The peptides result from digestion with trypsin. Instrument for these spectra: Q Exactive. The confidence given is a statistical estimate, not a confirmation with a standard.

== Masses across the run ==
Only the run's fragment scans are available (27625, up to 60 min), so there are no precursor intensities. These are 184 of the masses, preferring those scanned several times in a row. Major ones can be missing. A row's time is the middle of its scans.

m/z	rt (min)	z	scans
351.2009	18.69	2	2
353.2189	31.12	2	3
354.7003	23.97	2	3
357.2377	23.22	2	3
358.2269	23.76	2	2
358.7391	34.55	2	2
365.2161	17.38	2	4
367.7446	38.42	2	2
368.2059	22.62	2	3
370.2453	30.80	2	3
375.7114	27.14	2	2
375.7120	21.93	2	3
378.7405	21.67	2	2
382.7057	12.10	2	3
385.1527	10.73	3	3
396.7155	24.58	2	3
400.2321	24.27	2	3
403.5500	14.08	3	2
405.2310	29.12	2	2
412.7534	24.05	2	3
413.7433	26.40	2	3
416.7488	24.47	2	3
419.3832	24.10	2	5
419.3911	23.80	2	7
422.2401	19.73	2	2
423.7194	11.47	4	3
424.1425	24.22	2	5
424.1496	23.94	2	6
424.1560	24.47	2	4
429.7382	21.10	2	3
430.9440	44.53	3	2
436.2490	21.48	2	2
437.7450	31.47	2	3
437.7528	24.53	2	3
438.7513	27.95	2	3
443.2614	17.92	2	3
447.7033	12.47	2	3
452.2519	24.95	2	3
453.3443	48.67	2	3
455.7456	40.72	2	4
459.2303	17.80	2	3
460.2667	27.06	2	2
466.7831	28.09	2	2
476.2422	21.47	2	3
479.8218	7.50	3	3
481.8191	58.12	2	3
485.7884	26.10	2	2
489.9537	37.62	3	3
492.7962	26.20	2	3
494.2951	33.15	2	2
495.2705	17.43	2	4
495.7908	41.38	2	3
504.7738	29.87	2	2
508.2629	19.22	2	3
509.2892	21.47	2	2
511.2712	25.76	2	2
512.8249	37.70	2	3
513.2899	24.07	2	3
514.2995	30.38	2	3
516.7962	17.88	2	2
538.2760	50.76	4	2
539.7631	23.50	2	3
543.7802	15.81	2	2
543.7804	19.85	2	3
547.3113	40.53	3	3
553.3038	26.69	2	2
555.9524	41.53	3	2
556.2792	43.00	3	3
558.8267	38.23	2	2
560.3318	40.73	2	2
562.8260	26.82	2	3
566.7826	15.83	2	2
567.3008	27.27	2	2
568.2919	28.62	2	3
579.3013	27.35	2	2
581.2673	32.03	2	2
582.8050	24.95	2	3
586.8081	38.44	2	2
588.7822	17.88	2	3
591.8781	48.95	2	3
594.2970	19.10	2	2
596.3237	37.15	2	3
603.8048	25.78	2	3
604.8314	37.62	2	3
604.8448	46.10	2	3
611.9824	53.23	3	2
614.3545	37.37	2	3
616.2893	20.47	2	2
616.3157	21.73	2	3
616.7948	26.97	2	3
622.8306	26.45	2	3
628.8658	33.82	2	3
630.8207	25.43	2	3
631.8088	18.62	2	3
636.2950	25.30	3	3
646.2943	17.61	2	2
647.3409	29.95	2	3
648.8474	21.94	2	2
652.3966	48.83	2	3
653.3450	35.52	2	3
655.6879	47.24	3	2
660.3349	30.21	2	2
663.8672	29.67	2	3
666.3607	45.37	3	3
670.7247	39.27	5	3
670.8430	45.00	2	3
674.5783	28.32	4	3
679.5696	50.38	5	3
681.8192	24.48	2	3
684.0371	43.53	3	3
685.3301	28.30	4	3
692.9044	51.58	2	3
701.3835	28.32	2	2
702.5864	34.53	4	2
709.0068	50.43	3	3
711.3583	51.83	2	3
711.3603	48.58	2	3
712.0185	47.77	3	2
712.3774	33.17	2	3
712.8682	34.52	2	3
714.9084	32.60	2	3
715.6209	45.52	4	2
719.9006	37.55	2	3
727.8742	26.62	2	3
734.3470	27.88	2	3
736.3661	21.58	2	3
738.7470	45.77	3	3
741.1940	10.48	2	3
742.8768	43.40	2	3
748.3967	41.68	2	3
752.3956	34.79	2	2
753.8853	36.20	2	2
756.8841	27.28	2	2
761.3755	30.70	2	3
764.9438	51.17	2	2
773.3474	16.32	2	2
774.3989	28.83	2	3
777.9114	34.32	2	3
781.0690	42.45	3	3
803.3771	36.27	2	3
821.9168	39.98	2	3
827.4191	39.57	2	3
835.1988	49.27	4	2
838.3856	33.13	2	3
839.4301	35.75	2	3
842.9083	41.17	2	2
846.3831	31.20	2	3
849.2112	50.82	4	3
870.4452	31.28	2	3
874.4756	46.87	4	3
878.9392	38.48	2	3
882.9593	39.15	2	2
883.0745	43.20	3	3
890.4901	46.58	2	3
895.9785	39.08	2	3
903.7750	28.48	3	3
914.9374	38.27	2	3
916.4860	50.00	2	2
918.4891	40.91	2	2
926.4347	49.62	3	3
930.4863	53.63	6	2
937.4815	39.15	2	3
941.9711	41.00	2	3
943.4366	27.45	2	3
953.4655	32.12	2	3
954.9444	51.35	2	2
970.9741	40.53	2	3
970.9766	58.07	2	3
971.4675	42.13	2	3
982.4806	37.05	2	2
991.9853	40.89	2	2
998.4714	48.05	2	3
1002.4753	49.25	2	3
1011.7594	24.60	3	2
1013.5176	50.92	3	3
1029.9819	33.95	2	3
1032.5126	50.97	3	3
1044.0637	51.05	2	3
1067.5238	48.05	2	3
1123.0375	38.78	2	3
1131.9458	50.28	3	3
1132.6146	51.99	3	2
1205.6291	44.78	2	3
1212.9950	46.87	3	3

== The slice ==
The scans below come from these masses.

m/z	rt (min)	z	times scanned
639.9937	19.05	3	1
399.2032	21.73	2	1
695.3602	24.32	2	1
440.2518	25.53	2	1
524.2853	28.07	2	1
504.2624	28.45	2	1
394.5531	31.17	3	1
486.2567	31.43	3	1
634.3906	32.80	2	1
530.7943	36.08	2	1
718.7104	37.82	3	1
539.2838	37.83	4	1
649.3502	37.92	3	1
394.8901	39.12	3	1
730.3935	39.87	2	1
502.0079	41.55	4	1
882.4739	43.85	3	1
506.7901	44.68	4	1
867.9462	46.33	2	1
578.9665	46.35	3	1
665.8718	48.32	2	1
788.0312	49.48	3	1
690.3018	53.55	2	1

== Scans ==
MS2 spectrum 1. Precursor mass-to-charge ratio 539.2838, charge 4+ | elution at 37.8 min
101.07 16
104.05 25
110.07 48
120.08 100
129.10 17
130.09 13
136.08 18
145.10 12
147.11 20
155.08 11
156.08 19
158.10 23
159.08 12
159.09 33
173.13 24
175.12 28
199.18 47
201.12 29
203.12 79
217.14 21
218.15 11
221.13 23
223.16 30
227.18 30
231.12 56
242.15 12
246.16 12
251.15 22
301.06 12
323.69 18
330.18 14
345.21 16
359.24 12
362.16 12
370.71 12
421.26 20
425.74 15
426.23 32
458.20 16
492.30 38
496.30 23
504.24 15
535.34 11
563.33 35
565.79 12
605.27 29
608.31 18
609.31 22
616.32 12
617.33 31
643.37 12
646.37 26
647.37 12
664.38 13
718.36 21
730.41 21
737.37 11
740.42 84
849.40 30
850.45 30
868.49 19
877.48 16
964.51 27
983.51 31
Possible peptides:
  HIGLAATASTTFDQPFHLAR (99%)
Fragment assignments:
101.07 16 <imm Q>
104.05 25 <?>
110.07 48 <imm H>
120.08 100 <imm F>
129.10 17 <?>
130.09 13 <?>
136.08 18 <?>
145.10 12 <?>
147.11 20 <?>
155.08 11 <?>
156.08 19 <?>
158.10 23 <?>
159.08 12 <int AS>
159.09 33 <?>
173.13 24 <?>
175.12 28 <y1>
199.18 47 <?>
201.12 29 <?>
203.12 79 <?>
217.14 21 <?>
218.15 11 <?>
221.13 23 <?>
223.16 30 <a2>
227.18 30 <?>
231.12 56 <?>
242.15 12 <int GLA>
246.16 12 <y2>
251.15 22 <b2>
301.06 12 <?>
323.69 18 <b7-H2O++>
330.18 14 <?>
345.21 16 <?>
359.24 12 <y3>
362.16 12 <?>
370.71 12 <y6++>
421.26 20 <b4>
425.74 15 <?>
426.23 32 <y7-NH3++>
458.20 16 <?>
492.30 38 <b5>
496.30 23 <y4>
504.24 15 <?>
535.34 11 <a6>
563.33 35 <b6>
565.79 12 <y9++>
605.27 29 <?>
608.31 18 <?>
609.31 22 <?>
616.32 12 <y10++>
617.33 31 <?>
643.37 12 <y5>
646.37 26 <b7-H2O>
647.37 12 <?>
664.38 13 <b7>
718.36 21 <?>
730.41 21 <?>
737.37 11 <y13-NH3++>
740.42 84 <y6>
849.40 30 <?>
850.45 30 <?>
868.49 19 <y7>
877.48 16 <?>
964.51 27 <?>
983.51 31 <y8>

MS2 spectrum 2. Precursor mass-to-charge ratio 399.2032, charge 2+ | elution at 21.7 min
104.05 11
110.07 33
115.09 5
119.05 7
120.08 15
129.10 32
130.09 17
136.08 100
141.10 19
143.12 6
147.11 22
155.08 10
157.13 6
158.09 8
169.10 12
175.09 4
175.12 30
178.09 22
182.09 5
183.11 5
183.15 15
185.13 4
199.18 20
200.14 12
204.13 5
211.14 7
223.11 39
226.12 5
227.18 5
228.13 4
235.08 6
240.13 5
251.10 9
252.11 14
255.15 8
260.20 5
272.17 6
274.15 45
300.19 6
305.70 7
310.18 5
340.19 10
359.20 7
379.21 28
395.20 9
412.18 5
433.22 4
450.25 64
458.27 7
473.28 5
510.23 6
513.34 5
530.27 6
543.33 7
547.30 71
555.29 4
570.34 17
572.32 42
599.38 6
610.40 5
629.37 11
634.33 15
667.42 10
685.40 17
Possible peptides:
  YSPAGFR (99%)
Fragment assignments:
104.05 11 <?>
110.07 33 <?>
115.09 5 <?>
119.05 7 <?>
120.08 15 <imm F>
129.10 32 <?>
130.09 17 <?>
136.08 100 <imm Y>
141.10 19 <int PA-CO>
143.12 6 <?>
147.11 22 <?>
155.08 10 <?>
157.13 6 <?>
158.09 8 <y1-NH3>
169.10 12 <int PA>
175.09 4 <?>
175.12 30 <y1>
178.09 22 <?>
182.09 5 <?>
183.11 5 <?>
183.15 15 <?>
185.13 4 <?>
199.18 20 <?>
200.14 12 <?>
204.13 5 <?>
211.14 7 <?>
223.11 39 <a2>
226.12 5 <int PAG>
227.18 5 <?>
228.13 4 <?>
235.08 6 <?>
240.13 5 <?>
251.10 9 <b2>
252.11 14 <?>
255.15 8 <?>
260.20 5 <?>
272.17 6 <?>
274.15 45 <y5++>
300.19 6 <?>
305.70 7 <?>
310.18 5 <?>
340.19 10 <?>
359.20 7 <?>
379.21 28 <y3>
395.20 9 <?>
412.18 5 <?>
433.22 4 <y4-NH3>
450.25 64 <y4>
458.27 7 <?>
473.28 5 <?>
510.23 6 <?>
513.34 5 <?>
530.27 6 <y5-NH3>
543.33 7 <?>
547.30 71 <y5>
555.29 4 <?>
570.34 17 <?>
572.32 42 <?>
599.38 6 <?>
610.40 5 <?>
629.37 11 <?>
634.33 15 <y6>
667.42 10 <?>
685.40 17 <?>

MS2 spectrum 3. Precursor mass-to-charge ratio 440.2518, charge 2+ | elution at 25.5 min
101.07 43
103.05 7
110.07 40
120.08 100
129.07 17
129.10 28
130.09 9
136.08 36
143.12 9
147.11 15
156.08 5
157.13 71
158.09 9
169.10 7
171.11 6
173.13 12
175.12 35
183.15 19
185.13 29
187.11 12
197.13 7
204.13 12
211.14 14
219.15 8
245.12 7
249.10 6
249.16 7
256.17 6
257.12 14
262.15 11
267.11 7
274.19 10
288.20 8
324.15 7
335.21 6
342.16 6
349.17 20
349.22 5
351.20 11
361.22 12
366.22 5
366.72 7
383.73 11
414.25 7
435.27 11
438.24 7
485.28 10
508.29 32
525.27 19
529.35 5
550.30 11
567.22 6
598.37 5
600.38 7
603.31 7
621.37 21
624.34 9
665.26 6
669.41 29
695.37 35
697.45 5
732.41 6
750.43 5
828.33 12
Possible peptides:
  AIAVSSFGK (99%)
Fragment assignments:
101.07 43 <?>
103.05 7 <?>
110.07 40 <?>
120.08 100 <imm F>
129.07 17 <?>
129.10 28 <y1-H2O>
130.09 9 <y1-NH3>
136.08 36 <?>
143.12 9 <?>
147.11 15 <y1>
156.08 5 <?>
157.13 71 <a2>
158.09 9 <?>
169.10 7 <?>
171.11 6 <?>
173.13 12 <?>
175.12 35 <?>
183.15 19 <?>
185.13 29 <b2>
187.11 12 <y2-NH3>
197.13 7 <?>
204.13 12 <y2>
211.14 14 <?>
219.15 8 <?>
245.12 7 <?>
249.10 6 <?>
249.16 7 <?>
256.17 6 <b3>
257.12 14 <?>
262.15 11 <?>
267.11 7 <?>
274.19 10 <?>
288.20 8 <?>
324.15 7 <?>
335.21 6 <?>
342.16 6 <?>
349.17 20 <?>
349.22 5 <?>
351.20 11 <y3>
361.22 12 <?>
366.22 5 <?>
366.72 7 <?>
383.73 11 <?>
414.25 7 <?>
435.27 11 <?>
438.24 7 <y4>
485.28 10 <?>
508.29 32 <?>
525.27 19 <y5>
529.35 5 <?>
550.30 11 <?>
567.22 6 <?>
598.37 5 <?>
600.38 7 <?>
603.31 7 <?>
621.37 21 <?>
624.34 9 <y6>
665.26 6 <?>
669.41 29 <?>
695.37 35 <y7>
697.45 5 <?>
732.41 6 <?>
750.43 5 <?>
828.33 12 <?>

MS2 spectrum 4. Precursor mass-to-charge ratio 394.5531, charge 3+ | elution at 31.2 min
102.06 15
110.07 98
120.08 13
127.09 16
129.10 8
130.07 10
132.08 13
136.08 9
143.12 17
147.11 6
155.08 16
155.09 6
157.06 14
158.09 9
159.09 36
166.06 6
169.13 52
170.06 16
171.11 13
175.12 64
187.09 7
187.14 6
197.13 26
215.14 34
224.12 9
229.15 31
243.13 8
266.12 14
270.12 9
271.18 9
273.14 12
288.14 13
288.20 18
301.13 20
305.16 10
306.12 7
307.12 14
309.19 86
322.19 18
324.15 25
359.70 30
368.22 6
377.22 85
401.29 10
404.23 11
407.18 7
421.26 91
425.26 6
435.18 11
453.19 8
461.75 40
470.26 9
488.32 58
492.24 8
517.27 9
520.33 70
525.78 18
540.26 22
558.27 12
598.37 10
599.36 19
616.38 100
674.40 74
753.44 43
Possible peptides:
  LEWHQSLLR (99%)
Fragment assignments:
102.06 15 <imm E>
110.07 98 <imm H>
120.08 13 <?>
127.09 16 <?>
129.10 8 <?>
130.07 10 <?>
132.08 13 <?>
136.08 9 <?>
143.12 17 <?>
147.11 6 <?>
155.08 16 <?>
155.09 6 <?>
157.06 14 <?>
158.09 9 <y1-NH3>
159.09 36 <imm W>
166.06 6 <?>
169.13 52 <?>
170.06 16 <?>
171.11 13 <?>
175.12 64 <y1>
187.09 7 <?>
187.14 6 <?>
197.13 26 <?>
215.14 34 <a2>
224.12 9 <?>
229.15 31 <?>
243.13 8 <b2>
266.12 14 <int HQ>
270.12 9 <?>
271.18 9 <y2-NH3>
273.14 12 <?>
288.14 13 <?>
288.20 18 <y2>
301.13 20 <?>
305.16 10 <?>
306.12 7 <?>
307.12 14 <?>
309.19 86 <?>
322.19 18 <?>
324.15 25 <int WH>
359.70 30 <?>
368.22 6 <y6-H2O++>
377.22 85 <y6++>
401.29 10 <y3>
404.23 11 <?>
407.18 7 <?>
421.26 91 <?>
425.26 6 <?>
435.18 11 <int EWH-H2O>
453.19 8 <int EWH>
461.75 40 <y7-NH3++>
470.26 9 <y7++>
488.32 58 <y4>
492.24 8 <?>
517.27 9 <?>
520.33 70 <?>
525.78 18 <y8-H2O++>
540.26 22 <?>
558.27 12 <?>
598.37 10 <y5-H2O>
599.36 19 <y5-NH3>
616.38 100 <y5>
674.40 74 <?>
753.44 43 <y6>

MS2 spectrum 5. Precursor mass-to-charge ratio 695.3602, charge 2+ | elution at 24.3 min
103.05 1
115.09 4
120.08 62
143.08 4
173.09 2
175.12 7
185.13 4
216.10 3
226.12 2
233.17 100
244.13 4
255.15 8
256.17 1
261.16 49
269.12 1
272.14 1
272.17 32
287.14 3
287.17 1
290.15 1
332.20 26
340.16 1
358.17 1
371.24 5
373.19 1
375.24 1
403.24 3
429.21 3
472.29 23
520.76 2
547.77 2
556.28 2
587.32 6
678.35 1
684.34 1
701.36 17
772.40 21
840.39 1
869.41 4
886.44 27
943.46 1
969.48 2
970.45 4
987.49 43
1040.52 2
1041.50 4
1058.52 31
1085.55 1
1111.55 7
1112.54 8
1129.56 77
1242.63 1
Possible peptides:
  FIAATNANDTVPR (99%)
Fragment assignments:
103.05 1 <?>
115.09 4 <int AA-CO>
120.08 62 <imm F>
143.08 4 <int AA>
173.09 2 <int AT>
175.12 7 <y1>
185.13 4 <int IA>
216.10 3 <int TN>
226.12 2 <int AAT-H2O>
233.17 100 <a2>
244.13 4 <int AAT>
255.15 8 <y2-NH3>
256.17 1 <int IAA>
261.16 49 <b2>
269.12 1 <int ATN-H2O>
272.14 1 <?>
272.17 32 <y2>
287.14 3 <int ATN>
287.17 1 <?>
290.15 1 <?>
332.20 26 <b3>
340.16 1 <?>
358.17 1 <int AATN>
371.24 5 <y3>
373.19 1 <?>
375.24 1 <a4>
403.24 3 <b4>
429.21 3 <?>
472.29 23 <y4>
520.76 2 <y10-H2O++>
547.77 2 <?>
556.28 2 <y11-H2O++>
587.32 6 <y5>
678.35 1 <?>
684.34 1 <y6-NH3>
701.36 17 <y6>
772.40 21 <y7>
840.39 1 <?>
869.41 4 <y8-NH3>
886.44 27 <y8>
943.46 1 <?>
969.48 2 <y9-H2O>
970.45 4 <y9-NH3>
987.49 43 <y9>
1040.52 2 <?>
1041.50 4 <y10-NH3>
1058.52 31 <y10>
1085.55 1 <?>
1111.55 7 <y11-H2O>
1112.54 8 <y11-NH3>
1129.56 77 <y11>
1242.63 1 <?>

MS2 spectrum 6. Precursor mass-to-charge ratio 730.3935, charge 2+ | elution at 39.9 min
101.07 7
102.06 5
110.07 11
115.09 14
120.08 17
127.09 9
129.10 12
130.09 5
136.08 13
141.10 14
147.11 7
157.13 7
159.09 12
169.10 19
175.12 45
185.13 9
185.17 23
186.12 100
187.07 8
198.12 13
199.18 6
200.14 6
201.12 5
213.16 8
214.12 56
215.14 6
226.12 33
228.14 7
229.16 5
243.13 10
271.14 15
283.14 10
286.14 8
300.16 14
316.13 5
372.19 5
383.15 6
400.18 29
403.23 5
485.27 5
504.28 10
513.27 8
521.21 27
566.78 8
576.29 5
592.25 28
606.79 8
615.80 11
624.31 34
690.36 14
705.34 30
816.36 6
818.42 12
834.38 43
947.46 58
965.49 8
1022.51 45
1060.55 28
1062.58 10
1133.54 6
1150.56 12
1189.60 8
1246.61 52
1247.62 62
Possible peptides:
  IVPQGFQWTVER (99%)
Fragment assignments:
101.07 7 <imm Q>
102.06 5 <imm E>
110.07 11 <?>
115.09 14 <?>
120.08 17 <imm F>
127.09 9 <?>
129.10 12 <?>
130.09 5 <?>
136.08 13 <?>
141.10 14 <?>
147.11 7 <?>
157.13 7 <?>
159.09 12 <imm W>
169.10 19 <?>
175.12 45 <y1>
185.13 9 <?>
185.17 23 <a2>
186.12 100 <?>
187.07 8 <?>
198.12 13 <?>
199.18 6 <?>
200.14 6 <?>
201.12 5 <?>
213.16 8 <b2>
214.12 56 <?>
215.14 6 <?>
226.12 33 <?>
228.14 7 <?>
229.16 5 <?>
243.13 10 <?>
271.14 15 <?>
283.14 10 <int PQG>
286.14 8 <?>
300.16 14 <?>
316.13 5 <?>
372.19 5 <?>
383.15 6 <?>
400.18 29 <?>
403.23 5 <y3>
485.27 5 <?>
504.28 10 <y4>
513.27 8 <?>
521.21 27 <?>
566.78 8 <y9-H2O++>
576.29 5 <?>
592.25 28 <?>
606.79 8 <?>
615.80 11 <y10-NH3++>
624.31 34 <y10++>
690.36 14 <y5>
705.34 30 <?>
816.36 6 <?>
818.42 12 <y6>
834.38 43 <?>
947.46 58 <?>
965.49 8 <y7>
1022.51 45 <y8>
1060.55 28 <?>
1062.58 10 <?>
1133.54 6 <y9-NH3>
1150.56 12 <y9>
1189.60 8 <?>
1246.61 52 <?>
1247.62 62 <y10>
Apparently also in the isolation window: NVGEIIELAGC(+71.04)DR/2 at m/z 730.36, with b2 = 214.12; b3 = 271.14; b4 = 400.18; b5 = 513.27; y4 = 521.21; y5 = 592.25; y6 = 705.34; y7 = 834.38; y8 = 947.46; y9 = 1060.55; y10 = 1189.60; y11 = 1246.61

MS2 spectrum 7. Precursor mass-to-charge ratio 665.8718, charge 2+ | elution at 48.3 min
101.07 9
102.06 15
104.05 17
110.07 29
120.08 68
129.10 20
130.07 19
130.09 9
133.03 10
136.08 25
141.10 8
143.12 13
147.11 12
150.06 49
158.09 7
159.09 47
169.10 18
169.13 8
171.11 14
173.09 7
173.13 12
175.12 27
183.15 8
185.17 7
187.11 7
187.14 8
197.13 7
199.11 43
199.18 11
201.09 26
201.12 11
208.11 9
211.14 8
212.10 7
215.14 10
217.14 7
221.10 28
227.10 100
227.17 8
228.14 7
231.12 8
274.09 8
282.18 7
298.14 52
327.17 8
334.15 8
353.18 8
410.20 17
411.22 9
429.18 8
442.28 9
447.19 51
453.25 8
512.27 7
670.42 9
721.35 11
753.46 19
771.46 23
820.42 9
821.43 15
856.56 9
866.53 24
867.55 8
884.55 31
Possible peptides:
  KLDLSLTIPEAM (85%)
Fragment assignments:
101.07 9 <?>
102.06 15 <imm E>
104.05 17 <imm M>
110.07 29 <?>
120.08 68 <?>
129.10 20 <?>
130.07 19 <?>
130.09 9 <?>
133.03 10 <?>
136.08 25 <?>
141.10 8 <?>
143.12 13 <?>
147.11 12 <?>
150.06 49 <y1>
158.09 7 <?>
159.09 47 <?>
169.10 18 <?>
169.13 8 <?>
171.11 14 <?>
173.09 7 <?>
173.13 12 <?>
175.12 27 <?>
183.15 8 <?>
185.17 7 <?>
187.11 7 <?>
187.14 8 <?>
197.13 7 <?>
199.11 43 <?>
199.18 11 <?>
201.09 26 <?>
201.12 11 <?>
208.11 9 <?>
211.14 8 <?>
212.10 7 <?>
215.14 10 <?>
217.14 7 <?>
221.10 28 <y2>
227.10 100 <?>
227.17 8 <?>
228.14 7 <?>
231.12 8 <?>
274.09 8 <?>
282.18 7 <?>
298.14 52 <int PEA>
327.17 8 <?>
334.15 8 <?>
353.18 8 <?>
410.20 17 <?>
411.22 9 <?>
429.18 8 <y4-H2O>
442.28 9 <?>
447.19 51 <y4>
453.25 8 <?>
512.27 7 <?>
670.42 9 <b6>
721.35 11 <?>
753.46 19 <b7-H2O>
771.46 23 <b7>
820.42 9 <?>
821.43 15 <?>
856.56 9 <a8>
866.53 24 <b8-H2O>
867.55 8 <?>
884.55 31 <b8>

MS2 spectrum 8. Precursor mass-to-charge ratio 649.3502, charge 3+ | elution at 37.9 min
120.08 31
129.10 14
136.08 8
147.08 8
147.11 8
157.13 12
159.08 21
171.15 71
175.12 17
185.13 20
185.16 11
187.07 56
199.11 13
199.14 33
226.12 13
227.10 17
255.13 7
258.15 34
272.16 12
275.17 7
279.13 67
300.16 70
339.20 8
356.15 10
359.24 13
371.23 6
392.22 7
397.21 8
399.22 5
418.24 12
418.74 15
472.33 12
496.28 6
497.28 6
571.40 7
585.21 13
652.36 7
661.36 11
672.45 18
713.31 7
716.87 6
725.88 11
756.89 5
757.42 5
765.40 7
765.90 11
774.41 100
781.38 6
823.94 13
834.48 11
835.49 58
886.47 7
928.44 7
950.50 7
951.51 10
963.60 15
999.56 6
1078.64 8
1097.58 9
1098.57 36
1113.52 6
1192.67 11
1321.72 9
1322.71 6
Possible peptides:
  DALVPEENDKYTVIALR (99%)
Fragment assignments:
120.08 31 <?>
129.10 14 <?>
136.08 8 <imm Y>
147.08 8 <?>
147.11 8 <?>
157.13 12 <int AL-CO>
159.08 21 <a2>
171.15 71 <?>
175.12 17 <y1>
185.13 20 <int AL>
185.16 11 <?>
187.07 56 <b2>
199.11 13 <int PE-CO>
199.14 33 <?>
226.12 13 <?>
227.10 17 <int PE>
255.13 7 <?>
258.15 34 <?>
272.16 12 <a3>
275.17 7 <?>
279.13 67 <?>
300.16 70 <b3>
339.20 8 <?>
356.15 10 <int PEE>
359.24 13 <y3>
371.23 6 <a4>
392.22 7 <?>
397.21 8 <?>
399.22 5 <b4>
418.24 12 <?>
418.74 15 <?>
472.33 12 <y4>
496.28 6 <b5>
497.28 6 <?>
571.40 7 <y5>
585.21 13 <int PEEND>
652.36 7 <y11-H2O++>
661.36 11 <y11++>
672.45 18 <y6>
713.31 7 <?>
716.87 6 <y12-H2O++>
725.88 11 <y12++>
756.89 5 <?>
757.42 5 <?>
765.40 7 <y13-H2O++>
765.90 11 <y13-NH3++>
774.41 100 <y13++>
781.38 6 <?>
823.94 13 <y14++>
834.48 11 <?>
835.49 58 <?>
886.47 7 <?>
928.44 7 <?>
950.50 7 <?>
951.51 10 <?>
963.60 15 <y8>
999.56 6 <?>
1078.64 8 <y9>
1097.58 9 <?>
1098.57 36 <?>
1113.52 6 <?>
1192.67 11 <y10>
1321.72 9 <y11>
1322.71 6 <?>

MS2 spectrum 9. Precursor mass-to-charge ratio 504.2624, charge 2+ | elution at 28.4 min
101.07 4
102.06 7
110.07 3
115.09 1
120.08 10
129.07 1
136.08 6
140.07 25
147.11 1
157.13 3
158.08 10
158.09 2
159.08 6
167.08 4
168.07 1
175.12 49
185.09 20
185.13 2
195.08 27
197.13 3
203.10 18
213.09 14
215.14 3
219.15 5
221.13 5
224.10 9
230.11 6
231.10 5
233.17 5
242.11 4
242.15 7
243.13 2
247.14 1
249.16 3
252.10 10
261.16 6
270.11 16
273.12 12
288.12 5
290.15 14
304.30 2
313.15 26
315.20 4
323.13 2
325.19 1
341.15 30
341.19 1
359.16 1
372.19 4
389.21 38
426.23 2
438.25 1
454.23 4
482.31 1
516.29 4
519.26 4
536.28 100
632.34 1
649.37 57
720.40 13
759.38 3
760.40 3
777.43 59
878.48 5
Possible peptides:
  ETGALFVDR (99%)
Fragment assignments:
101.07 4 <int GA-CO>
102.06 7 <a1>
110.07 3 <?>
115.09 1 <?>
120.08 10 <imm F>
129.07 1 <int GA>
136.08 6 <?>
140.07 25 <?>
147.11 1 <?>
157.13 3 <int AL-CO>
158.08 10 <?>
158.09 2 <y1-NH3>
159.08 6 <int TG>
167.08 4 <?>
168.07 1 <?>
175.12 49 <y1>
185.09 20 <?>
185.13 2 <int AL>
195.08 27 <?>
197.13 3 <?>
203.10 18 <a2>
213.09 14 <b2-H2O>
215.14 3 <?>
219.15 5 <int FV-CO>
221.13 5 <?>
224.10 9 <?>
230.11 6 <int TGA>
231.10 5 <b2>
233.17 5 <int LF-CO>
242.11 4 <?>
242.15 7 <int GAL>
243.13 2 <?>
247.14 1 <int FV>
249.16 3 <?>
252.10 10 <?>
261.16 6 <int LF>
270.11 16 <b3-H2O>
273.12 12 <y2-NH3>
288.12 5 <b3>
290.15 14 <y2>
304.30 2 <?>
313.15 26 <?>
315.20 4 <?>
323.13 2 <?>
325.19 1 <y5++>
341.15 30 <b4-H2O>
341.19 1 <?>
359.16 1 <b4>
372.19 4 <y3-NH3>
389.21 38 <y3>
426.23 2 <?>
438.25 1 <?>
454.23 4 <b5-H2O>
482.31 1 <?>
516.29 4 <?>
519.26 4 <y4-NH3>
536.28 100 <y4>
632.34 1 <y5-NH3>
649.37 57 <y5>
720.40 13 <y6>
759.38 3 <?>
760.40 3 <y7-NH3>
777.43 59 <y7>
878.48 5 <y8>

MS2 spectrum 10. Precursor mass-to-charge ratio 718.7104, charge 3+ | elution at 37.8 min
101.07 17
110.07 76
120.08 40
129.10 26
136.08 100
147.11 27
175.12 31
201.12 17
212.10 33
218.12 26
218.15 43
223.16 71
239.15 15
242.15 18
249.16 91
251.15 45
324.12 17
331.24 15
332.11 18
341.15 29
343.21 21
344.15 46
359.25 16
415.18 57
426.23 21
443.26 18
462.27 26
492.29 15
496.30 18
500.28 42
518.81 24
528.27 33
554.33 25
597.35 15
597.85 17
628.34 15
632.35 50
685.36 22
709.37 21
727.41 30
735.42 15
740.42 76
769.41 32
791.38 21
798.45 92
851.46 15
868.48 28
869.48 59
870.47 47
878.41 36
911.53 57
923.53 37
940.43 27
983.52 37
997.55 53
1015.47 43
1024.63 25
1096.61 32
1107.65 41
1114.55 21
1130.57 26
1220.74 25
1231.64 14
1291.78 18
The same neutral mass as scan 1, in a different charge state and at about the same time. Shared peaks include that scan's b2, b5, y1, y3, y4, y6, y7 and y8.
Possible peptides:
  HIGLAATASTTFDQPFHLAR (99%)
Fragment assignments:
101.07 17 <imm Q>
110.07 76 <imm H>
120.08 40 <imm F>
129.10 26 <?>
136.08 100 <?>
147.11 27 <?>
175.12 31 <y1>
201.12 17 <?>
212.10 33 <?>
218.12 26 <?>
218.15 43 <?>
223.16 71 <a2>
239.15 15 <?>
242.15 18 <int GLA>
249.16 91 <?>
251.15 45 <b2>
324.12 17 <?>
331.24 15 <?>
332.11 18 <?>
341.15 29 <int DQP>
343.21 21 <?>
344.15 46 <?>
359.25 16 <y3>
415.18 57 <?>
426.23 21 <y7-NH3++>
443.26 18 <?>
462.27 26 <?>
492.29 15 <b5>
496.30 18 <y4>
500.28 42 <?>
518.81 24 <?>
528.27 33 <?>
554.33 25 <?>
597.35 15 <?>
597.85 17 <?>
628.34 15 <?>
632.35 50 <?>
685.36 22 <?>
709.37 21 <?>
727.41 30 <?>
735.42 15 <b8>
740.42 76 <y6>
769.41 32 <?>
791.38 21 <?>
798.45 92 <?>
851.46 15 <y7-NH3>
868.48 28 <y7>
869.48 59 <?>
870.47 47 <?>
878.41 36 <?>
911.53 57 <?>
923.53 37 <?>
940.43 27 <?>
983.52 37 <y8>
997.55 53 <?>
1015.47 43 <?>
1024.63 25 <?>
1096.61 32 <?>
1107.65 41 <?>
1114.55 21 <?>
1130.57 26 <y9>
1220.74 25 <?>
1231.64 14 <y10>
1291.78 18 <?>

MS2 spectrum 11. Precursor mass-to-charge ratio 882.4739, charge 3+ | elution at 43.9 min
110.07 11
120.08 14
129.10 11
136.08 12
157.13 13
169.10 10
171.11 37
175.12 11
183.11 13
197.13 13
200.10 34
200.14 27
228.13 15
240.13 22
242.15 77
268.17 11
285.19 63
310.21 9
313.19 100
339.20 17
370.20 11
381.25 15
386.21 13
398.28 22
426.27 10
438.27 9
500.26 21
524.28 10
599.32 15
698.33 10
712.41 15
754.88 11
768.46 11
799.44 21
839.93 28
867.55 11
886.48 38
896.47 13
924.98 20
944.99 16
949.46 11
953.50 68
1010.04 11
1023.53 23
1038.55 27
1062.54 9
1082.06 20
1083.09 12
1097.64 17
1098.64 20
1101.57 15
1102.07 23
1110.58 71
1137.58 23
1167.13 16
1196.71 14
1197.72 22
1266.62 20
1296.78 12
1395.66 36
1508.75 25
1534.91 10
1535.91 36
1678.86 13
Possible peptides:
  IGAAIGSGIGGLGLIEENHSSLVNGGPR (99%)
Fragment assignments:
110.07 11 <imm H>
120.08 14 <?>
129.10 11 <?>
136.08 12 <?>
157.13 13 <?>
169.10 10 <?>
171.11 37 <b2>
175.12 11 <y1>
183.11 13 <?>
197.13 13 <?>
200.10 34 <int GAA>
200.14 27 <?>
228.13 15 <int GIG>
240.13 22 <?>
242.15 77 <b3>
268.17 11 <?>
285.19 63 <a4>
310.21 9 <?>
313.19 100 <b4>
339.20 17 <?>
370.20 11 <?>
381.25 15 <?>
386.21 13 <y4>
398.28 22 <?>
426.27 10 <b5>
438.27 9 <?>
500.26 21 <y5>
524.28 10 <?>
599.32 15 <y6>
698.33 10 <y13++>
712.41 15 <y7>
754.88 11 <y14++>
768.46 11 <?>
799.44 21 <y8>
839.93 28 <y16++>
867.55 11 <?>
886.48 38 <y9>
896.47 13 <y17++>
924.98 20 <y18++>
944.99 16 <y19-NH3++>
949.46 11 <?>
953.50 68 <y19++>
1010.04 11 <y20++>
1023.53 23 <y10>
1038.55 27 <y21++>
1062.54 9 <?>
1082.06 20 <y22++>
1083.09 12 <?>
1097.64 17 <?>
1098.64 20 <?>
1101.57 15 <y23-H2O++>
1102.07 23 <y23-NH3++>
1110.58 71 <y23++>
1137.58 23 <y11>
1167.13 16 <?>
1196.71 14 <?>
1197.72 22 <?>
1266.62 20 <y12>
1296.78 12 <?>
1395.66 36 <y13>
1508.75 25 <y14>
1534.91 10 <?>
1535.91 36 <?>
1678.86 13 <y16>

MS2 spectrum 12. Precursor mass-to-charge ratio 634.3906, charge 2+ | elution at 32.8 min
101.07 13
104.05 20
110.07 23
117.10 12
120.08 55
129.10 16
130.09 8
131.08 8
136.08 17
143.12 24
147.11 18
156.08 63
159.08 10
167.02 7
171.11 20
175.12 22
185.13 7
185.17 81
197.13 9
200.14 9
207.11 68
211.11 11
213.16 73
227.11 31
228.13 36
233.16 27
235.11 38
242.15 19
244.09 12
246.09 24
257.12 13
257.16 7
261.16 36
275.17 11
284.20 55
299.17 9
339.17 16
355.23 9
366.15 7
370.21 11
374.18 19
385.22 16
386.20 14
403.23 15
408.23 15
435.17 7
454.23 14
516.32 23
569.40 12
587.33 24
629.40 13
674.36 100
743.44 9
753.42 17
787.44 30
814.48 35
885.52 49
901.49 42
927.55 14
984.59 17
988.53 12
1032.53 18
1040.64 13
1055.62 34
Possible peptides:
  LVAVAGQILQQK (99%)
Fragment assignments:
101.07 13 <imm Q>
104.05 20 <?>
110.07 23 <?>
117.10 12 <?>
120.08 55 <?>
129.10 16 <y1-H2O>
130.09 8 <y1-NH3>
131.08 8 <?>
136.08 17 <?>
143.12 24 <?>
147.11 18 <y1>
156.08 63 <?>
159.08 10 <?>
167.02 7 <?>
171.11 20 <?>
175.12 22 <?>
185.13 7 <?>
185.17 81 <a2>
197.13 9 <?>
200.14 9 <?>
207.11 68 <?>
211.11 11 <?>
213.16 73 <b2>
227.11 31 <?>
228.13 36 <int VAG>
233.16 27 <?>
235.11 38 <?>
242.15 19 <int AVA>
244.09 12 <?>
246.09 24 <?>
257.12 13 <int AGQ>
257.16 7 <y2-H2O>
261.16 36 <?>
275.17 11 <y2>
284.20 55 <b3>
299.17 9 <int GQI>
339.17 16 <?>
355.23 9 <?>
366.15 7 <?>
370.21 11 <int LQQ>
374.18 19 <?>
385.22 16 <y3-H2O>
386.20 14 <y3-NH3>
403.23 15 <y3>
408.23 15 <?>
435.17 7 <?>
454.23 14 <?>
516.32 23 <y4>
569.40 12 <?>
587.33 24 <?>
629.40 13 <y5>
674.36 100 <?>
743.44 9 <?>
753.42 17 <?>
787.44 30 <?>
814.48 35 <y7>
885.52 49 <y8>
901.49 42 <?>
927.55 14 <?>
984.59 17 <y9>
988.53 12 <?>
1032.53 18 <?>
1040.64 13 <?>
1055.62 34 <y10>
Apparently also in the isolation window: SFMNISGNQIR/2 at m/z 633.82, with y1 = 175.12; b2 = 235.11; b3 = 366.15; y5 = 587.33; y6 = 674.36; y7 = 787.44; y8 = 901.49; y9 = 1032.53

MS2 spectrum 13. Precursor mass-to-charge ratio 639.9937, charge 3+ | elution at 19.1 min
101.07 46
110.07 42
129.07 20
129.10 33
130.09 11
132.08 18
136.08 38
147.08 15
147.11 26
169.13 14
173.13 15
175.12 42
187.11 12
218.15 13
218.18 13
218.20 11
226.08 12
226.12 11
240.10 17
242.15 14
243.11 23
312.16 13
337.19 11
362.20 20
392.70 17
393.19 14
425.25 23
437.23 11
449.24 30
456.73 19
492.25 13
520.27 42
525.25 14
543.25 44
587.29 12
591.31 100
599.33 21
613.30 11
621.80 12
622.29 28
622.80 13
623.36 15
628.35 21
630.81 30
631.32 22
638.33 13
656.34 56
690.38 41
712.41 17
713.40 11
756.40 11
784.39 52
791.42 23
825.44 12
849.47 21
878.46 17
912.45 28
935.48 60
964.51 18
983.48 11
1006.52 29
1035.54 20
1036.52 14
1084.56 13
Possible peptides:
  EREQLQQAGSTVAASGSAK (99%)
Fragment assignments:
101.07 46 <imm Q>
110.07 42 <?>
129.07 20 <int AG>
129.10 33 <y1-H2O>
130.09 11 <y1-NH3>
132.08 18 <?>
136.08 38 <?>
147.08 15 <?>
147.11 26 <y1>
169.13 14 <?>
173.13 15 <?>
175.12 42 <?>
187.11 12 <?>
218.15 13 <y2>
218.18 13 <?>
218.20 11 <?>
226.08 12 <?>
226.12 11 <?>
240.10 17 <?>
242.15 14 <int QL>
243.11 23 <?>
312.16 13 <?>
337.19 11 <?>
362.20 20 <y4>
392.70 17 <b6++>
393.19 14 <?>
425.25 23 <?>
437.23 11 <?>
449.24 30 <y5>
456.73 19 <b7++>
492.25 13 <b8++>
520.27 42 <y6>
525.25 14 <?>
543.25 44 <b4>
587.29 12 <?>
591.31 100 <y7>
599.33 21 <?>
613.30 11 <?>
621.80 12 <?>
622.29 28 <?>
622.80 13 <?>
623.36 15 <?>
628.35 21 <?>
630.81 30 <?>
631.32 22 <?>
638.33 13 <b5-H2O>
656.34 56 <b5>
690.38 41 <y8>
712.41 17 <?>
713.40 11 <?>
756.40 11 <a6>
784.39 52 <b6>
791.42 23 <y9>
825.44 12 <?>
849.47 21 <?>
878.46 17 <y10>
912.45 28 <b7>
935.48 60 <y11>
964.51 18 <?>
983.48 11 <b8>
1006.52 29 <y12>
1035.54 20 <?>
1036.52 14 <?>
1084.56 13 <?>

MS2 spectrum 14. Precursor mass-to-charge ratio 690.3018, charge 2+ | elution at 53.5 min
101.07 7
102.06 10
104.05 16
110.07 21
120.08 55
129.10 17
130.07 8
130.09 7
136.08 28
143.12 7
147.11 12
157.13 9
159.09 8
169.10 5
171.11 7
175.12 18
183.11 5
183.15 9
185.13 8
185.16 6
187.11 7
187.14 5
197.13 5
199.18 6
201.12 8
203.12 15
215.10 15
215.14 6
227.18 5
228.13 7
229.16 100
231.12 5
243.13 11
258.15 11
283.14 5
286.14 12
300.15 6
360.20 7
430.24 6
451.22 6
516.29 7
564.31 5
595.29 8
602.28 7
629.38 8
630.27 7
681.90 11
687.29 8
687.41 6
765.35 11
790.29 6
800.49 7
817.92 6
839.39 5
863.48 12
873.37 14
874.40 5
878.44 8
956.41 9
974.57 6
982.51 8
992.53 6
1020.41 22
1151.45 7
Possible peptides: no confident match

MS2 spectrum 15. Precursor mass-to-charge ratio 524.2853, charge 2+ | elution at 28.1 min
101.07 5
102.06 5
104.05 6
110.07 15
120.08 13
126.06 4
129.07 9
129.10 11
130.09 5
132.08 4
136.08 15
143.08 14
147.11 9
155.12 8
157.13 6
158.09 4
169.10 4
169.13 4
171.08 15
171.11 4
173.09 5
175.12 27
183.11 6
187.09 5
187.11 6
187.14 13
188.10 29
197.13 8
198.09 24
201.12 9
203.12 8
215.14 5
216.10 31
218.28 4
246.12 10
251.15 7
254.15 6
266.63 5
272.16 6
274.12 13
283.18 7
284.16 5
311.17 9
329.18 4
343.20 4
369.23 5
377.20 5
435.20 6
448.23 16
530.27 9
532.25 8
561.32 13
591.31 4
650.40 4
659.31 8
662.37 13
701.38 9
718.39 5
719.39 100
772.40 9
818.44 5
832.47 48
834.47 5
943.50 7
Possible peptides:
  NTIGTLAMAR (99%)
Fragment assignments:
101.07 5 <?>
102.06 5 <?>
104.05 6 <imm M>
110.07 15 <?>
120.08 13 <?>
126.06 4 <?>
129.07 9 <?>
129.10 11 <?>
130.09 5 <?>
132.08 4 <?>
136.08 15 <?>
143.08 14 <?>
147.11 9 <?>
155.12 8 <?>
157.13 6 <?>
158.09 4 <y1-NH3>
169.10 4 <?>
169.13 4 <?>
171.08 15 <?>
171.11 4 <int IG>
173.09 5 <?>
175.12 27 <y1>
183.11 6 <?>
187.09 5 <?>
187.11 6 <?>
187.14 13 <int TI-CO>
188.10 29 <a2>
197.13 8 <int TI-H2O>
198.09 24 <b2-H2O>
201.12 9 <?>
203.12 8 <?>
215.14 5 <int TI>
216.10 31 <b2>
218.28 4 <?>
246.12 10 <?>
251.15 7 <?>
254.15 6 <int TIG-H2O>
266.63 5 <?>
272.16 6 <int TIG>
274.12 13 <?>
283.18 7 <?>
284.16 5 <?>
311.17 9 <b3-H2O>
329.18 4 <b3>
343.20 4 <int GTLA>
369.23 5 <?>
377.20 5 <y3>
435.20 6 <?>
448.23 16 <y4>
530.27 9 <?>
532.25 8 <?>
561.32 13 <y5>
591.31 4 <?>
650.40 4 <?>
659.31 8 <?>
662.37 13 <y6>
701.38 9 <y7-H2O>
718.39 5 <?>
719.39 100 <y7>
772.40 9 <?>
818.44 5 <?>
832.47 48 <y8>
834.47 5 <?>
943.50 7 <?>

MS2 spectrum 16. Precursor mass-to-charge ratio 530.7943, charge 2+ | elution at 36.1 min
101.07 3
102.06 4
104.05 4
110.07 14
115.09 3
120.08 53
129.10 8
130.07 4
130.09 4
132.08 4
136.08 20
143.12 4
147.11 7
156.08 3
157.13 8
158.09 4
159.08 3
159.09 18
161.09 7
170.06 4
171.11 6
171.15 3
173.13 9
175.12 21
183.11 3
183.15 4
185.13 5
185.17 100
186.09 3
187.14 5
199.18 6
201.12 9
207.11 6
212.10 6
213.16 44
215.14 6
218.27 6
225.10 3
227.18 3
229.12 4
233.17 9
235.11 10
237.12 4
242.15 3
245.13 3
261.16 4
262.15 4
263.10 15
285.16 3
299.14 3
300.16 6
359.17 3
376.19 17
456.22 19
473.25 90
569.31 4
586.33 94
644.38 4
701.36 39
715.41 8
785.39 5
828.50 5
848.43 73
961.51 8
Possible peptides:
  VLFDIPNSR (99%)
Fragment assignments:
101.07 3 <?>
102.06 4 <?>
104.05 4 <?>
110.07 14 <?>
115.09 3 <?>
120.08 53 <imm F>
129.10 8 <?>
130.07 4 <?>
130.09 4 <?>
132.08 4 <?>
136.08 20 <?>
143.12 4 <?>
147.11 7 <?>
156.08 3 <?>
157.13 8 <?>
158.09 4 <y1-NH3>
159.08 3 <?>
159.09 18 <?>
161.09 7 <?>
170.06 4 <?>
171.11 6 <?>
171.15 3 <?>
173.13 9 <?>
175.12 21 <y1>
183.11 3 <?>
183.15 4 <?>
185.13 5 <?>
185.17 100 <a2>
186.09 3 <?>
187.14 5 <?>
199.18 6 <?>
201.12 9 <int DI-CO>
207.11 6 <?>
212.10 6 <int PN>
213.16 44 <b2>
215.14 6 <?>
218.27 6 <?>
225.10 3 <?>
227.18 3 <?>
229.12 4 <int DI>
233.17 9 <int LF-CO>
235.11 10 <int FD-CO>
237.12 4 <y4++>
242.15 3 <?>
245.13 3 <y2-NH3>
261.16 4 <int LF>
262.15 4 <y2>
263.10 15 <int FD>
285.16 3 <y5-NH3++>
299.14 3 <int PNS>
300.16 6 <?>
359.17 3 <y3-NH3>
376.19 17 <int LFD>
456.22 19 <y4-NH3>
473.25 90 <y4>
569.31 4 <y5-NH3>
586.33 94 <y5>
644.38 4 <?>
701.36 39 <y6>
715.41 8 <?>
785.39 5 <?>
828.50 5 <?>
848.43 73 <y7>
961.51 8 <y8>

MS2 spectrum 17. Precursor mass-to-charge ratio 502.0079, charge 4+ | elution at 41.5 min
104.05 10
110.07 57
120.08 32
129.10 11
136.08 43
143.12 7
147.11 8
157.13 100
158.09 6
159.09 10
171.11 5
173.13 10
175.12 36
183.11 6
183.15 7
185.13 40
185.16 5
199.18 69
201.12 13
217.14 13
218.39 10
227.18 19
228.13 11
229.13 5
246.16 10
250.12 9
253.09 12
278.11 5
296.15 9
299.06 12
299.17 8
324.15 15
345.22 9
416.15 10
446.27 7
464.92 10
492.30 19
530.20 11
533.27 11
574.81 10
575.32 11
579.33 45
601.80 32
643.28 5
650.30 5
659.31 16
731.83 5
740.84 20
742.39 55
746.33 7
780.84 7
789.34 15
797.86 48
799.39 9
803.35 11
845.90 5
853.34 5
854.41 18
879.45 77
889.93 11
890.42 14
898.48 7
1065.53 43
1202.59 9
Possible peptides:
  ILALNYDHWHYSFVAR (99%)
Fragment assignments:
104.05 10 <?>
110.07 57 <imm H>
120.08 32 <imm F>
129.10 11 <?>
136.08 43 <imm Y>
143.12 7 <int VA-CO>
147.11 8 <?>
157.13 100 <int LA-CO>
158.09 6 <y1-NH3>
159.09 10 <imm W>
171.11 5 <int VA>
173.13 10 <?>
175.12 36 <y1>
183.11 6 <?>
183.15 7 <?>
185.13 40 <int LA>
185.16 5 <?>
199.18 69 <a2>
201.12 13 <?>
217.14 13 <?>
218.39 10 <?>
227.18 19 <b2>
228.13 11 <int LN>
229.13 5 <y2-NH3>
246.16 10 <y2>
250.12 9 <int NY-CO>
253.09 12 <int DH>
278.11 5 <int NY>
296.15 9 <int HW-CO>
299.06 12 <?>
299.17 8 <int ALN>
324.15 15 <int HW>
345.22 9 <y3>
416.15 10 <int YDH>
446.27 7 <?>
464.92 10 <?>
492.30 19 <y4>
530.20 11 <int NYDH>
533.27 11 <y8++>
574.81 10 <?>
575.32 11 <?>
579.33 45 <y5>
601.80 32 <y9++>
643.28 5 <?>
650.30 5 <y10-H2O++>
659.31 16 <y10++>
731.83 5 <y11-H2O++>
740.84 20 <y11++>
742.39 55 <y6>
746.33 7 <?>
780.84 7 <?>
789.34 15 <?>
797.86 48 <y12++>
799.39 9 <?>
803.35 11 <?>
845.90 5 <y13-NH3++>
853.34 5 <?>
854.41 18 <y13++>
879.45 77 <y7>
889.93 11 <y14++>
890.42 14 <y14++ isotope>
898.48 7 <?>
1065.53 43 <y8>
1202.59 9 <y9>

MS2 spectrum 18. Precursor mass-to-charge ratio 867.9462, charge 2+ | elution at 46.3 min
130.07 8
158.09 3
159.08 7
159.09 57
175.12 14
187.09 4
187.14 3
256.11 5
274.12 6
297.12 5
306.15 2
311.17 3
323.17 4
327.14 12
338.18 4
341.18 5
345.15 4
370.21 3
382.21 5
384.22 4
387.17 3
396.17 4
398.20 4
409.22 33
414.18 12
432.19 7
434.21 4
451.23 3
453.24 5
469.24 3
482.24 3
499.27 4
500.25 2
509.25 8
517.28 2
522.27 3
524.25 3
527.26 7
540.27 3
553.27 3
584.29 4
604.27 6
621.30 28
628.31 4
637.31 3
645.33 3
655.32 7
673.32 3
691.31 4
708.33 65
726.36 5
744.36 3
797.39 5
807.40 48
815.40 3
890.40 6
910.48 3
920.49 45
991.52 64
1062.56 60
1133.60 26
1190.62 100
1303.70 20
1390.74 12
Possible peptides:
  GTWSLGAAALVSPDAYR (99%)
Fragment assignments:
130.07 8 <?>
158.09 3 <y1-NH3>
159.08 7 <b2>
159.09 57 <imm W>
175.12 14 <y1>
187.09 4 <?>
187.14 3 <?>
256.11 5 <int WS-H2O>
274.12 6 <int WS>
297.12 5 <?>
306.15 2 <?>
311.17 3 <?>
323.17 4 <?>
327.14 12 <b3-H2O>
338.18 4 <y2>
341.18 5 <?>
345.15 4 <b3>
370.21 3 <?>
382.21 5 <?>
384.22 4 <?>
387.17 3 <?>
396.17 4 <?>
398.20 4 <?>
409.22 33 <y3>
414.18 12 <b4-H2O>
432.19 7 <b4>
434.21 4 <?>
451.23 3 <?>
453.24 5 <?>
469.24 3 <?>
482.24 3 <?>
499.27 4 <?>
500.25 2 <?>
509.25 8 <?>
517.28 2 <?>
522.27 3 <?>
524.25 3 <y4>
527.26 7 <b5-H2O>
540.27 3 <?>
553.27 3 <?>
584.29 4 <b6-H2O>
604.27 6 <y5-NH3>
621.30 28 <y5>
628.31 4 <?>
637.31 3 <?>
645.33 3 <a7>
655.32 7 <b7-H2O>
673.32 3 <b7>
691.31 4 <y6-NH3>
708.33 65 <y6>
726.36 5 <b8-H2O>
744.36 3 <b8>
797.39 5 <b9-H2O>
807.40 48 <y7>
815.40 3 <b9>
890.40 6 <?>
910.48 3 <b10-H2O>
920.49 45 <y8>
991.52 64 <y9>
1062.56 60 <y10>
1133.60 26 <y11>
1190.62 100 <y12>
1303.70 20 <y13>
1390.74 12 <y14>

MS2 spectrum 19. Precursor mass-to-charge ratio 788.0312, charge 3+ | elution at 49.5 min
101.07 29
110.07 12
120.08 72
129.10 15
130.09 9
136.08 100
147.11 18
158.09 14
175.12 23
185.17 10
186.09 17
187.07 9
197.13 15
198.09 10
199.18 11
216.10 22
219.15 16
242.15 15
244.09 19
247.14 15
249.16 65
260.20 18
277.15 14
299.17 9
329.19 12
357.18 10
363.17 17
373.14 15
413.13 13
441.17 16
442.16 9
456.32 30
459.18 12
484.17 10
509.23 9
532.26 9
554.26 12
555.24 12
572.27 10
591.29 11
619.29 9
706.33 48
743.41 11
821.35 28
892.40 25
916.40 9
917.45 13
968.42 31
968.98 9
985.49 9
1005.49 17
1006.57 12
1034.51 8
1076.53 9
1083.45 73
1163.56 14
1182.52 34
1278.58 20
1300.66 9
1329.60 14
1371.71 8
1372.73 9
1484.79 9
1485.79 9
Possible peptides:
  AGDNTIVFTNFVDFDSSYGHR (99%)
Fragment assignments:
101.07 29 <a2>
110.07 12 <imm H>
120.08 72 <imm F>
129.10 15 <?>
130.09 9 <?>
136.08 100 <imm Y>
147.11 18 <?>
158.09 14 <y1-NH3>
175.12 23 <y1>
185.17 10 <?>
186.09 17 <?>
187.07 9 <?>
197.13 15 <?>
198.09 10 <?>
199.18 11 <?>
216.10 22 <a3>
219.15 16 <int VF-CO>
242.15 15 <?>
244.09 19 <b3>
247.14 15 <int VF>
249.16 65 <?>
260.20 18 <?>
277.15 14 <?>
299.17 9 <?>
329.19 12 <?>
357.18 10 <?>
363.17 17 <int FTN>
373.14 15 <?>
413.13 13 <?>
441.17 16 <b5-H2O>
442.16 9 <b5-NH3>
456.32 30 <?>
459.18 12 <b5>
484.17 10 <?>
509.23 9 <?>
532.26 9 <y4>
554.26 12 <b6-H2O>
555.24 12 <b6-NH3>
572.27 10 <b6>
591.29 11 <?>
619.29 9 <y5>
706.33 48 <y6>
743.41 11 <?>
821.35 28 <y7>
892.40 25 <?>
916.40 9 <?>
917.45 13 <?>
968.42 31 <y8>
968.98 9 <?>
985.49 9 <?>
1005.49 17 <?>
1006.57 12 <?>
1034.51 8 <?>
1076.53 9 <?>
1083.45 73 <y9>
1163.56 14 <?>
1182.52 34 <y10>
1278.58 20 <?>
1300.66 9 <?>
1329.60 14 <y11>
1371.71 8 <?>
1372.73 9 <?>
1484.79 9 <?>
1485.79 9 <?>
Apparently also in the isolation window: YLQDADAVLAMYHDQGLPVLK/3 at m/z 787.41, with y1 = 147.11; y2 = 260.20; b2 = 277.15; y4 = 456.32; y9 = 1006.57; y12 = 1371.71; y13 = 1484.79

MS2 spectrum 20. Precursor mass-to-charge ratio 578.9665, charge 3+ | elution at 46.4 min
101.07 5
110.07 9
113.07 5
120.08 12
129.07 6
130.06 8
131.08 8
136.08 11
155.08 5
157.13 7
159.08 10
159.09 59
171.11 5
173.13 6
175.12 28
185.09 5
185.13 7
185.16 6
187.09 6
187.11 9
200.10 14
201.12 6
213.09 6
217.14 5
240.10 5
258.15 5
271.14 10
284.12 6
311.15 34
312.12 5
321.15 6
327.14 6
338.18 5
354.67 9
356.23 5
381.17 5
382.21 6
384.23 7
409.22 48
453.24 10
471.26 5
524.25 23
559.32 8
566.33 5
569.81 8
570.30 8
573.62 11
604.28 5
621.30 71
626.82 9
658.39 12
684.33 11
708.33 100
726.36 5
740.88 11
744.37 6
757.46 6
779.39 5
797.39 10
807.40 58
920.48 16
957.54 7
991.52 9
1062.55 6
The same neutral mass as scan 18, in a different charge state and at about the same time. The peaks in common include scan 18's y2, y3, y4, y5, y6, y7, y8 and y9.
Possible peptides:
  GTWSLGAAALVSPDAYR (99%)
Fragment assignments:
101.07 5 <int GA-CO>
110.07 9 <?>
113.07 5 <?>
120.08 12 <?>
129.07 6 <int GA>
130.06 8 <?>
131.08 8 <a2>
136.08 11 <imm Y>
155.08 5 <?>
157.13 7 <int AL-CO>
159.08 10 <b2>
159.09 59 <imm W>
171.11 5 <int LG>
173.13 6 <int SL-CO>
175.12 28 <y1>
185.09 5 <int SP>
185.13 7 <int AL>
185.16 6 <?>
187.09 6 <?>
187.11 9 <int VS>
200.10 14 <int GAA>
201.12 6 <int SL>
213.09 6 <int PD>
217.14 5 <?>
240.10 5 <?>
258.15 5 <int SLG>
271.14 10 <int GAAA>
284.12 6 <int PDA>
311.15 34 <y5++>
312.12 5 <?>
321.15 6 <y2-NH3>
327.14 6 <b3-H2O>
338.18 5 <y2>
354.67 9 <y6++>
356.23 5 <?>
381.17 5 <?>
382.21 6 <?>
384.23 7 <?>
409.22 48 <y3>
453.24 10 <?>
471.26 5 <?>
524.25 23 <y4>
559.32 8 <?>
566.33 5 <?>
569.81 8 <?>
570.30 8 <?>
573.62 11 <?>
604.28 5 <y5-NH3>
621.30 71 <y5>
626.82 9 <?>
658.39 12 <?>
684.33 11 <?>
708.33 100 <y6>
726.36 5 <b8-H2O>
740.88 11 <?>
744.37 6 <b8>
757.46 6 <?>
779.39 5 <?>
797.39 10 <b9-H2O>
807.40 58 <y7>
920.48 16 <y8>
957.54 7 <?>
991.52 9 <y9>
1062.55 6 <?>

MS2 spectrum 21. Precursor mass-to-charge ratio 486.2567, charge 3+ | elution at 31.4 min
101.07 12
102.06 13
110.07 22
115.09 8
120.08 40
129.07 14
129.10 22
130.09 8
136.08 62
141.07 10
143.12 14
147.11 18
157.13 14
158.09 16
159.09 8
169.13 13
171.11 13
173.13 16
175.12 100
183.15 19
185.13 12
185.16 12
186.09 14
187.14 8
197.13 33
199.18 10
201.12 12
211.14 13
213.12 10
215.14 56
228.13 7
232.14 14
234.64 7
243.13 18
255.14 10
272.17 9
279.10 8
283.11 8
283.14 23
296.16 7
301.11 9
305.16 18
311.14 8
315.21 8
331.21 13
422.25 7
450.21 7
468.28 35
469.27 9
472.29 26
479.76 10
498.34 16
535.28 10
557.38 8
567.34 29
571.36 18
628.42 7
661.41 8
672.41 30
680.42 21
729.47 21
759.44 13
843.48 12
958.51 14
Possible peptides:
  ELAGQDYLVHVGR (99%)
Fragment assignments:
101.07 12 <imm Q>
102.06 13 <a1>
110.07 22 <imm H>
115.09 8 <?>
120.08 40 <?>
129.07 14 <int AG>
129.10 22 <?>
130.09 8 <?>
136.08 62 <imm Y>
141.07 10 <?>
143.12 14 <?>
147.11 18 <?>
157.13 14 <int LA-CO>
158.09 16 <y1-NH3>
159.09 8 <?>
169.13 13 <?>
171.11 13 <?>
173.13 16 <?>
175.12 100 <y1>
183.15 19 <?>
185.13 12 <int LA>
185.16 12 <?>
186.09 14 <int GQ>
187.14 8 <?>
197.13 33 <?>
199.18 10 <?>
201.12 12 <?>
211.14 13 <?>
213.12 10 <?>
215.14 56 <a2>
228.13 7 <?>
232.14 14 <y2>
234.64 7 <y4++>
243.13 18 <b2>
255.14 10 <?>
272.17 9 <?>
279.10 8 <int DY>
283.11 8 <?>
283.14 23 <?>
296.16 7 <b3-H2O>
301.11 9 <int GQD>
305.16 18 <?>
311.14 8 <?>
315.21 8 <?>
331.21 13 <y3>
422.25 7 <y7++>
450.21 7 <?>
468.28 35 <?>
469.27 9 <?>
472.29 26 <?>
479.76 10 <y8++>
498.34 16 <?>
535.28 10 <?>
557.38 8 <?>
567.34 29 <y5>
571.36 18 <?>
628.42 7 <?>
661.41 8 <?>
672.41 30 <?>
680.42 21 <y6>
729.47 21 <?>
759.44 13 <?>
843.48 12 <y7>
958.51 14 <y8>

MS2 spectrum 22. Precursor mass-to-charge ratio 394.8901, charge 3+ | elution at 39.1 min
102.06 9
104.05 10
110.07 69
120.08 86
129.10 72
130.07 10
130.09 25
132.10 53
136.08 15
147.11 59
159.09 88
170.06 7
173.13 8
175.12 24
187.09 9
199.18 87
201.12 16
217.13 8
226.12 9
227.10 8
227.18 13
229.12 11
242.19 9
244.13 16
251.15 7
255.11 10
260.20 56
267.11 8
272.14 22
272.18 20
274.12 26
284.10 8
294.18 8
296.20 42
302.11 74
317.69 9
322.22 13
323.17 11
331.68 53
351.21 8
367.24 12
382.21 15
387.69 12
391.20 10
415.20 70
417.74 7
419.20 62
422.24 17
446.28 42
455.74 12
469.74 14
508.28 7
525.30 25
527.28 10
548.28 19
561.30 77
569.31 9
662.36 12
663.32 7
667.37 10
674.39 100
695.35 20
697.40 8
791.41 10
Possible peptides:
  KDPALHEFLL (99%)
Fragment assignments:
102.06 9 <imm E>
104.05 10 <?>
110.07 69 <imm H>
120.08 86 <imm F>
129.10 72 <?>
130.07 10 <?>
130.09 25 <?>
132.10 53 <y1>
136.08 15 <?>
147.11 59 <?>
159.09 88 <?>
170.06 7 <?>
173.13 8 <?>
175.12 24 <?>
187.09 9 <?>
199.18 87 <?>
201.12 16 <?>
217.13 8 <?>
226.12 9 <b2-H2O>
227.10 8 <b2-NH3>
227.18 13 <y2-H2O>
229.12 11 <?>
242.19 9 <?>
244.13 16 <b2>
251.15 7 <?>
255.11 10 <?>
260.20 56 <?>
267.11 8 <?>
272.14 22 <?>
272.18 20 <?>
274.12 26 <?>
284.10 8 <?>
294.18 8 <?>
296.20 42 <?>
302.11 74 <?>
317.69 9 <?>
322.22 13 <?>
323.17 11 <b3-H2O>
331.68 53 <b6++>
351.21 8 <?>
367.24 12 <?>
382.21 15 <?>
387.69 12 <b7-NH3++>
391.20 10 <?>
415.20 70 <?>
417.74 7 <?>
419.20 62 <?>
422.24 17 <?>
446.28 42 <?>
455.74 12 <?>
469.74 14 <b8++>
508.28 7 <b5-NH3>
525.30 25 <b5>
527.28 10 <?>
548.28 19 <int PALHE>
561.30 77 <?>
569.31 9 <?>
662.36 12 <b6>
663.32 7 <?>
667.37 10 <?>
674.39 100 <?>
695.35 20 <int PALHEF>
697.40 8 <?>
791.41 10 <b7>

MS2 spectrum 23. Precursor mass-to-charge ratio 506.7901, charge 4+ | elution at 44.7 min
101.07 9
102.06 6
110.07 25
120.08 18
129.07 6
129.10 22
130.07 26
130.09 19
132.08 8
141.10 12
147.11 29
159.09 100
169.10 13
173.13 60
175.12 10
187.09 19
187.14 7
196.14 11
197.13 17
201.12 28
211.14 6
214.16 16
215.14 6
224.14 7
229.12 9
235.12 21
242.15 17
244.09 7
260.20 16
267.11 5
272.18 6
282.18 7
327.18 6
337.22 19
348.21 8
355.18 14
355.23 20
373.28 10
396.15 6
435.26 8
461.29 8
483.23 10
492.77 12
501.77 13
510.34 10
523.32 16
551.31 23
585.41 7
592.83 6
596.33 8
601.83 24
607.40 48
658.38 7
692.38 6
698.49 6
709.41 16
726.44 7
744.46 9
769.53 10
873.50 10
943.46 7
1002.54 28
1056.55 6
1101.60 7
Possible peptides:
  QILPAWLTVEEHPHLLK (99%)
Fragment assignments:
101.07 9 <a1>
102.06 6 <imm E>
110.07 25 <imm H>
120.08 18 <?>
129.07 6 <?>
129.10 22 <y1-H2O>
130.07 26 <?>
130.09 19 <y1-NH3>
132.08 8 <?>
141.10 12 <int PA-CO>
147.11 29 <y1>
159.09 100 <imm W>
169.10 13 <int PA>
173.13 60 <int TV-CO>
175.12 10 <?>
187.09 19 <?>
187.14 7 <y3++>
196.14 11 <?>
197.13 17 <int LT-H2O>
201.12 28 <int TV>
211.14 6 <int LP>
214.16 16 <a2>
215.14 6 <int LT>
224.14 7 <b2-H2O>
229.12 9 <int VE>
235.12 21 <int HP>
242.15 17 <b2>
244.09 7 <?>
260.20 16 <y2>
267.11 5 <int EH>
272.18 6 <?>
282.18 7 <int LPA>
327.18 6 <?>
337.22 19 <b3-H2O>
348.21 8 <int PHL>
355.18 14 <int PAW>
355.23 20 <b3>
373.28 10 <y3>
396.15 6 <int EEH>
435.26 8 <b4-NH3>
461.29 8 <int PHLL>
483.23 10 <?>
492.77 12 <y8-H2O++>
501.77 13 <y8++>
510.34 10 <y4>
523.32 16 <b5>
551.31 23 <y9++>
585.41 7 <?>
592.83 6 <y10-H2O++>
596.33 8 <?>
601.83 24 <y10++>
607.40 48 <y5>
658.38 7 <y11++>
692.38 6 <b6-NH3>
698.49 6 <?>
709.41 16 <b6>
726.44 7 <?>
744.46 9 <?>
769.53 10 <?>
873.50 10 <y7>
943.46 7 <?>
1002.54 28 <y8>
1056.55 6 <?>
1101.60 7 <y9>

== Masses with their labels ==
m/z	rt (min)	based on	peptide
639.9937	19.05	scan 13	EREQLQQAGSTVAASGSAK
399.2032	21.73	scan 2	YSPAGFR
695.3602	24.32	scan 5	FIAATNANDTVPR
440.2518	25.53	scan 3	AIAVSSFGK
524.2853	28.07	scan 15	NTIGTLAMAR
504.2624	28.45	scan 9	ETGALFVDR
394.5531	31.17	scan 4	LEWHQSLLR
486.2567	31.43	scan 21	ELAGQDYLVHVGR
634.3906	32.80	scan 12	LVAVAGQILQQK
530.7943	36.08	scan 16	VLFDIPNSR
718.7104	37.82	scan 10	HIGLAATASTTFDQPFHLAR
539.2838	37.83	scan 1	HIGLAATASTTFDQPFHLAR
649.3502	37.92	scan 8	DALVPEENDKYTVIALR
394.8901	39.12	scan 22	KDPALHEFLL
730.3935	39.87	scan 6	IVPQGFQWTVER
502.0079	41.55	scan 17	ILALNYDHWHYSFVAR
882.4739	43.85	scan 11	IGAAIGSGIGGLGLIEENHSSLVNGGPR
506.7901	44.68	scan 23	QILPAWLTVEEHPHLLK
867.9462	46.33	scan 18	GTWSLGAAALVSPDAYR
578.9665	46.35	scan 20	GTWSLGAAALVSPDAYR
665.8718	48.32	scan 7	KLDLSLTIPEAM
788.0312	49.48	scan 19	AGDNTIVFTNFVDFDSSYGHR
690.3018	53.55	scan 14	no label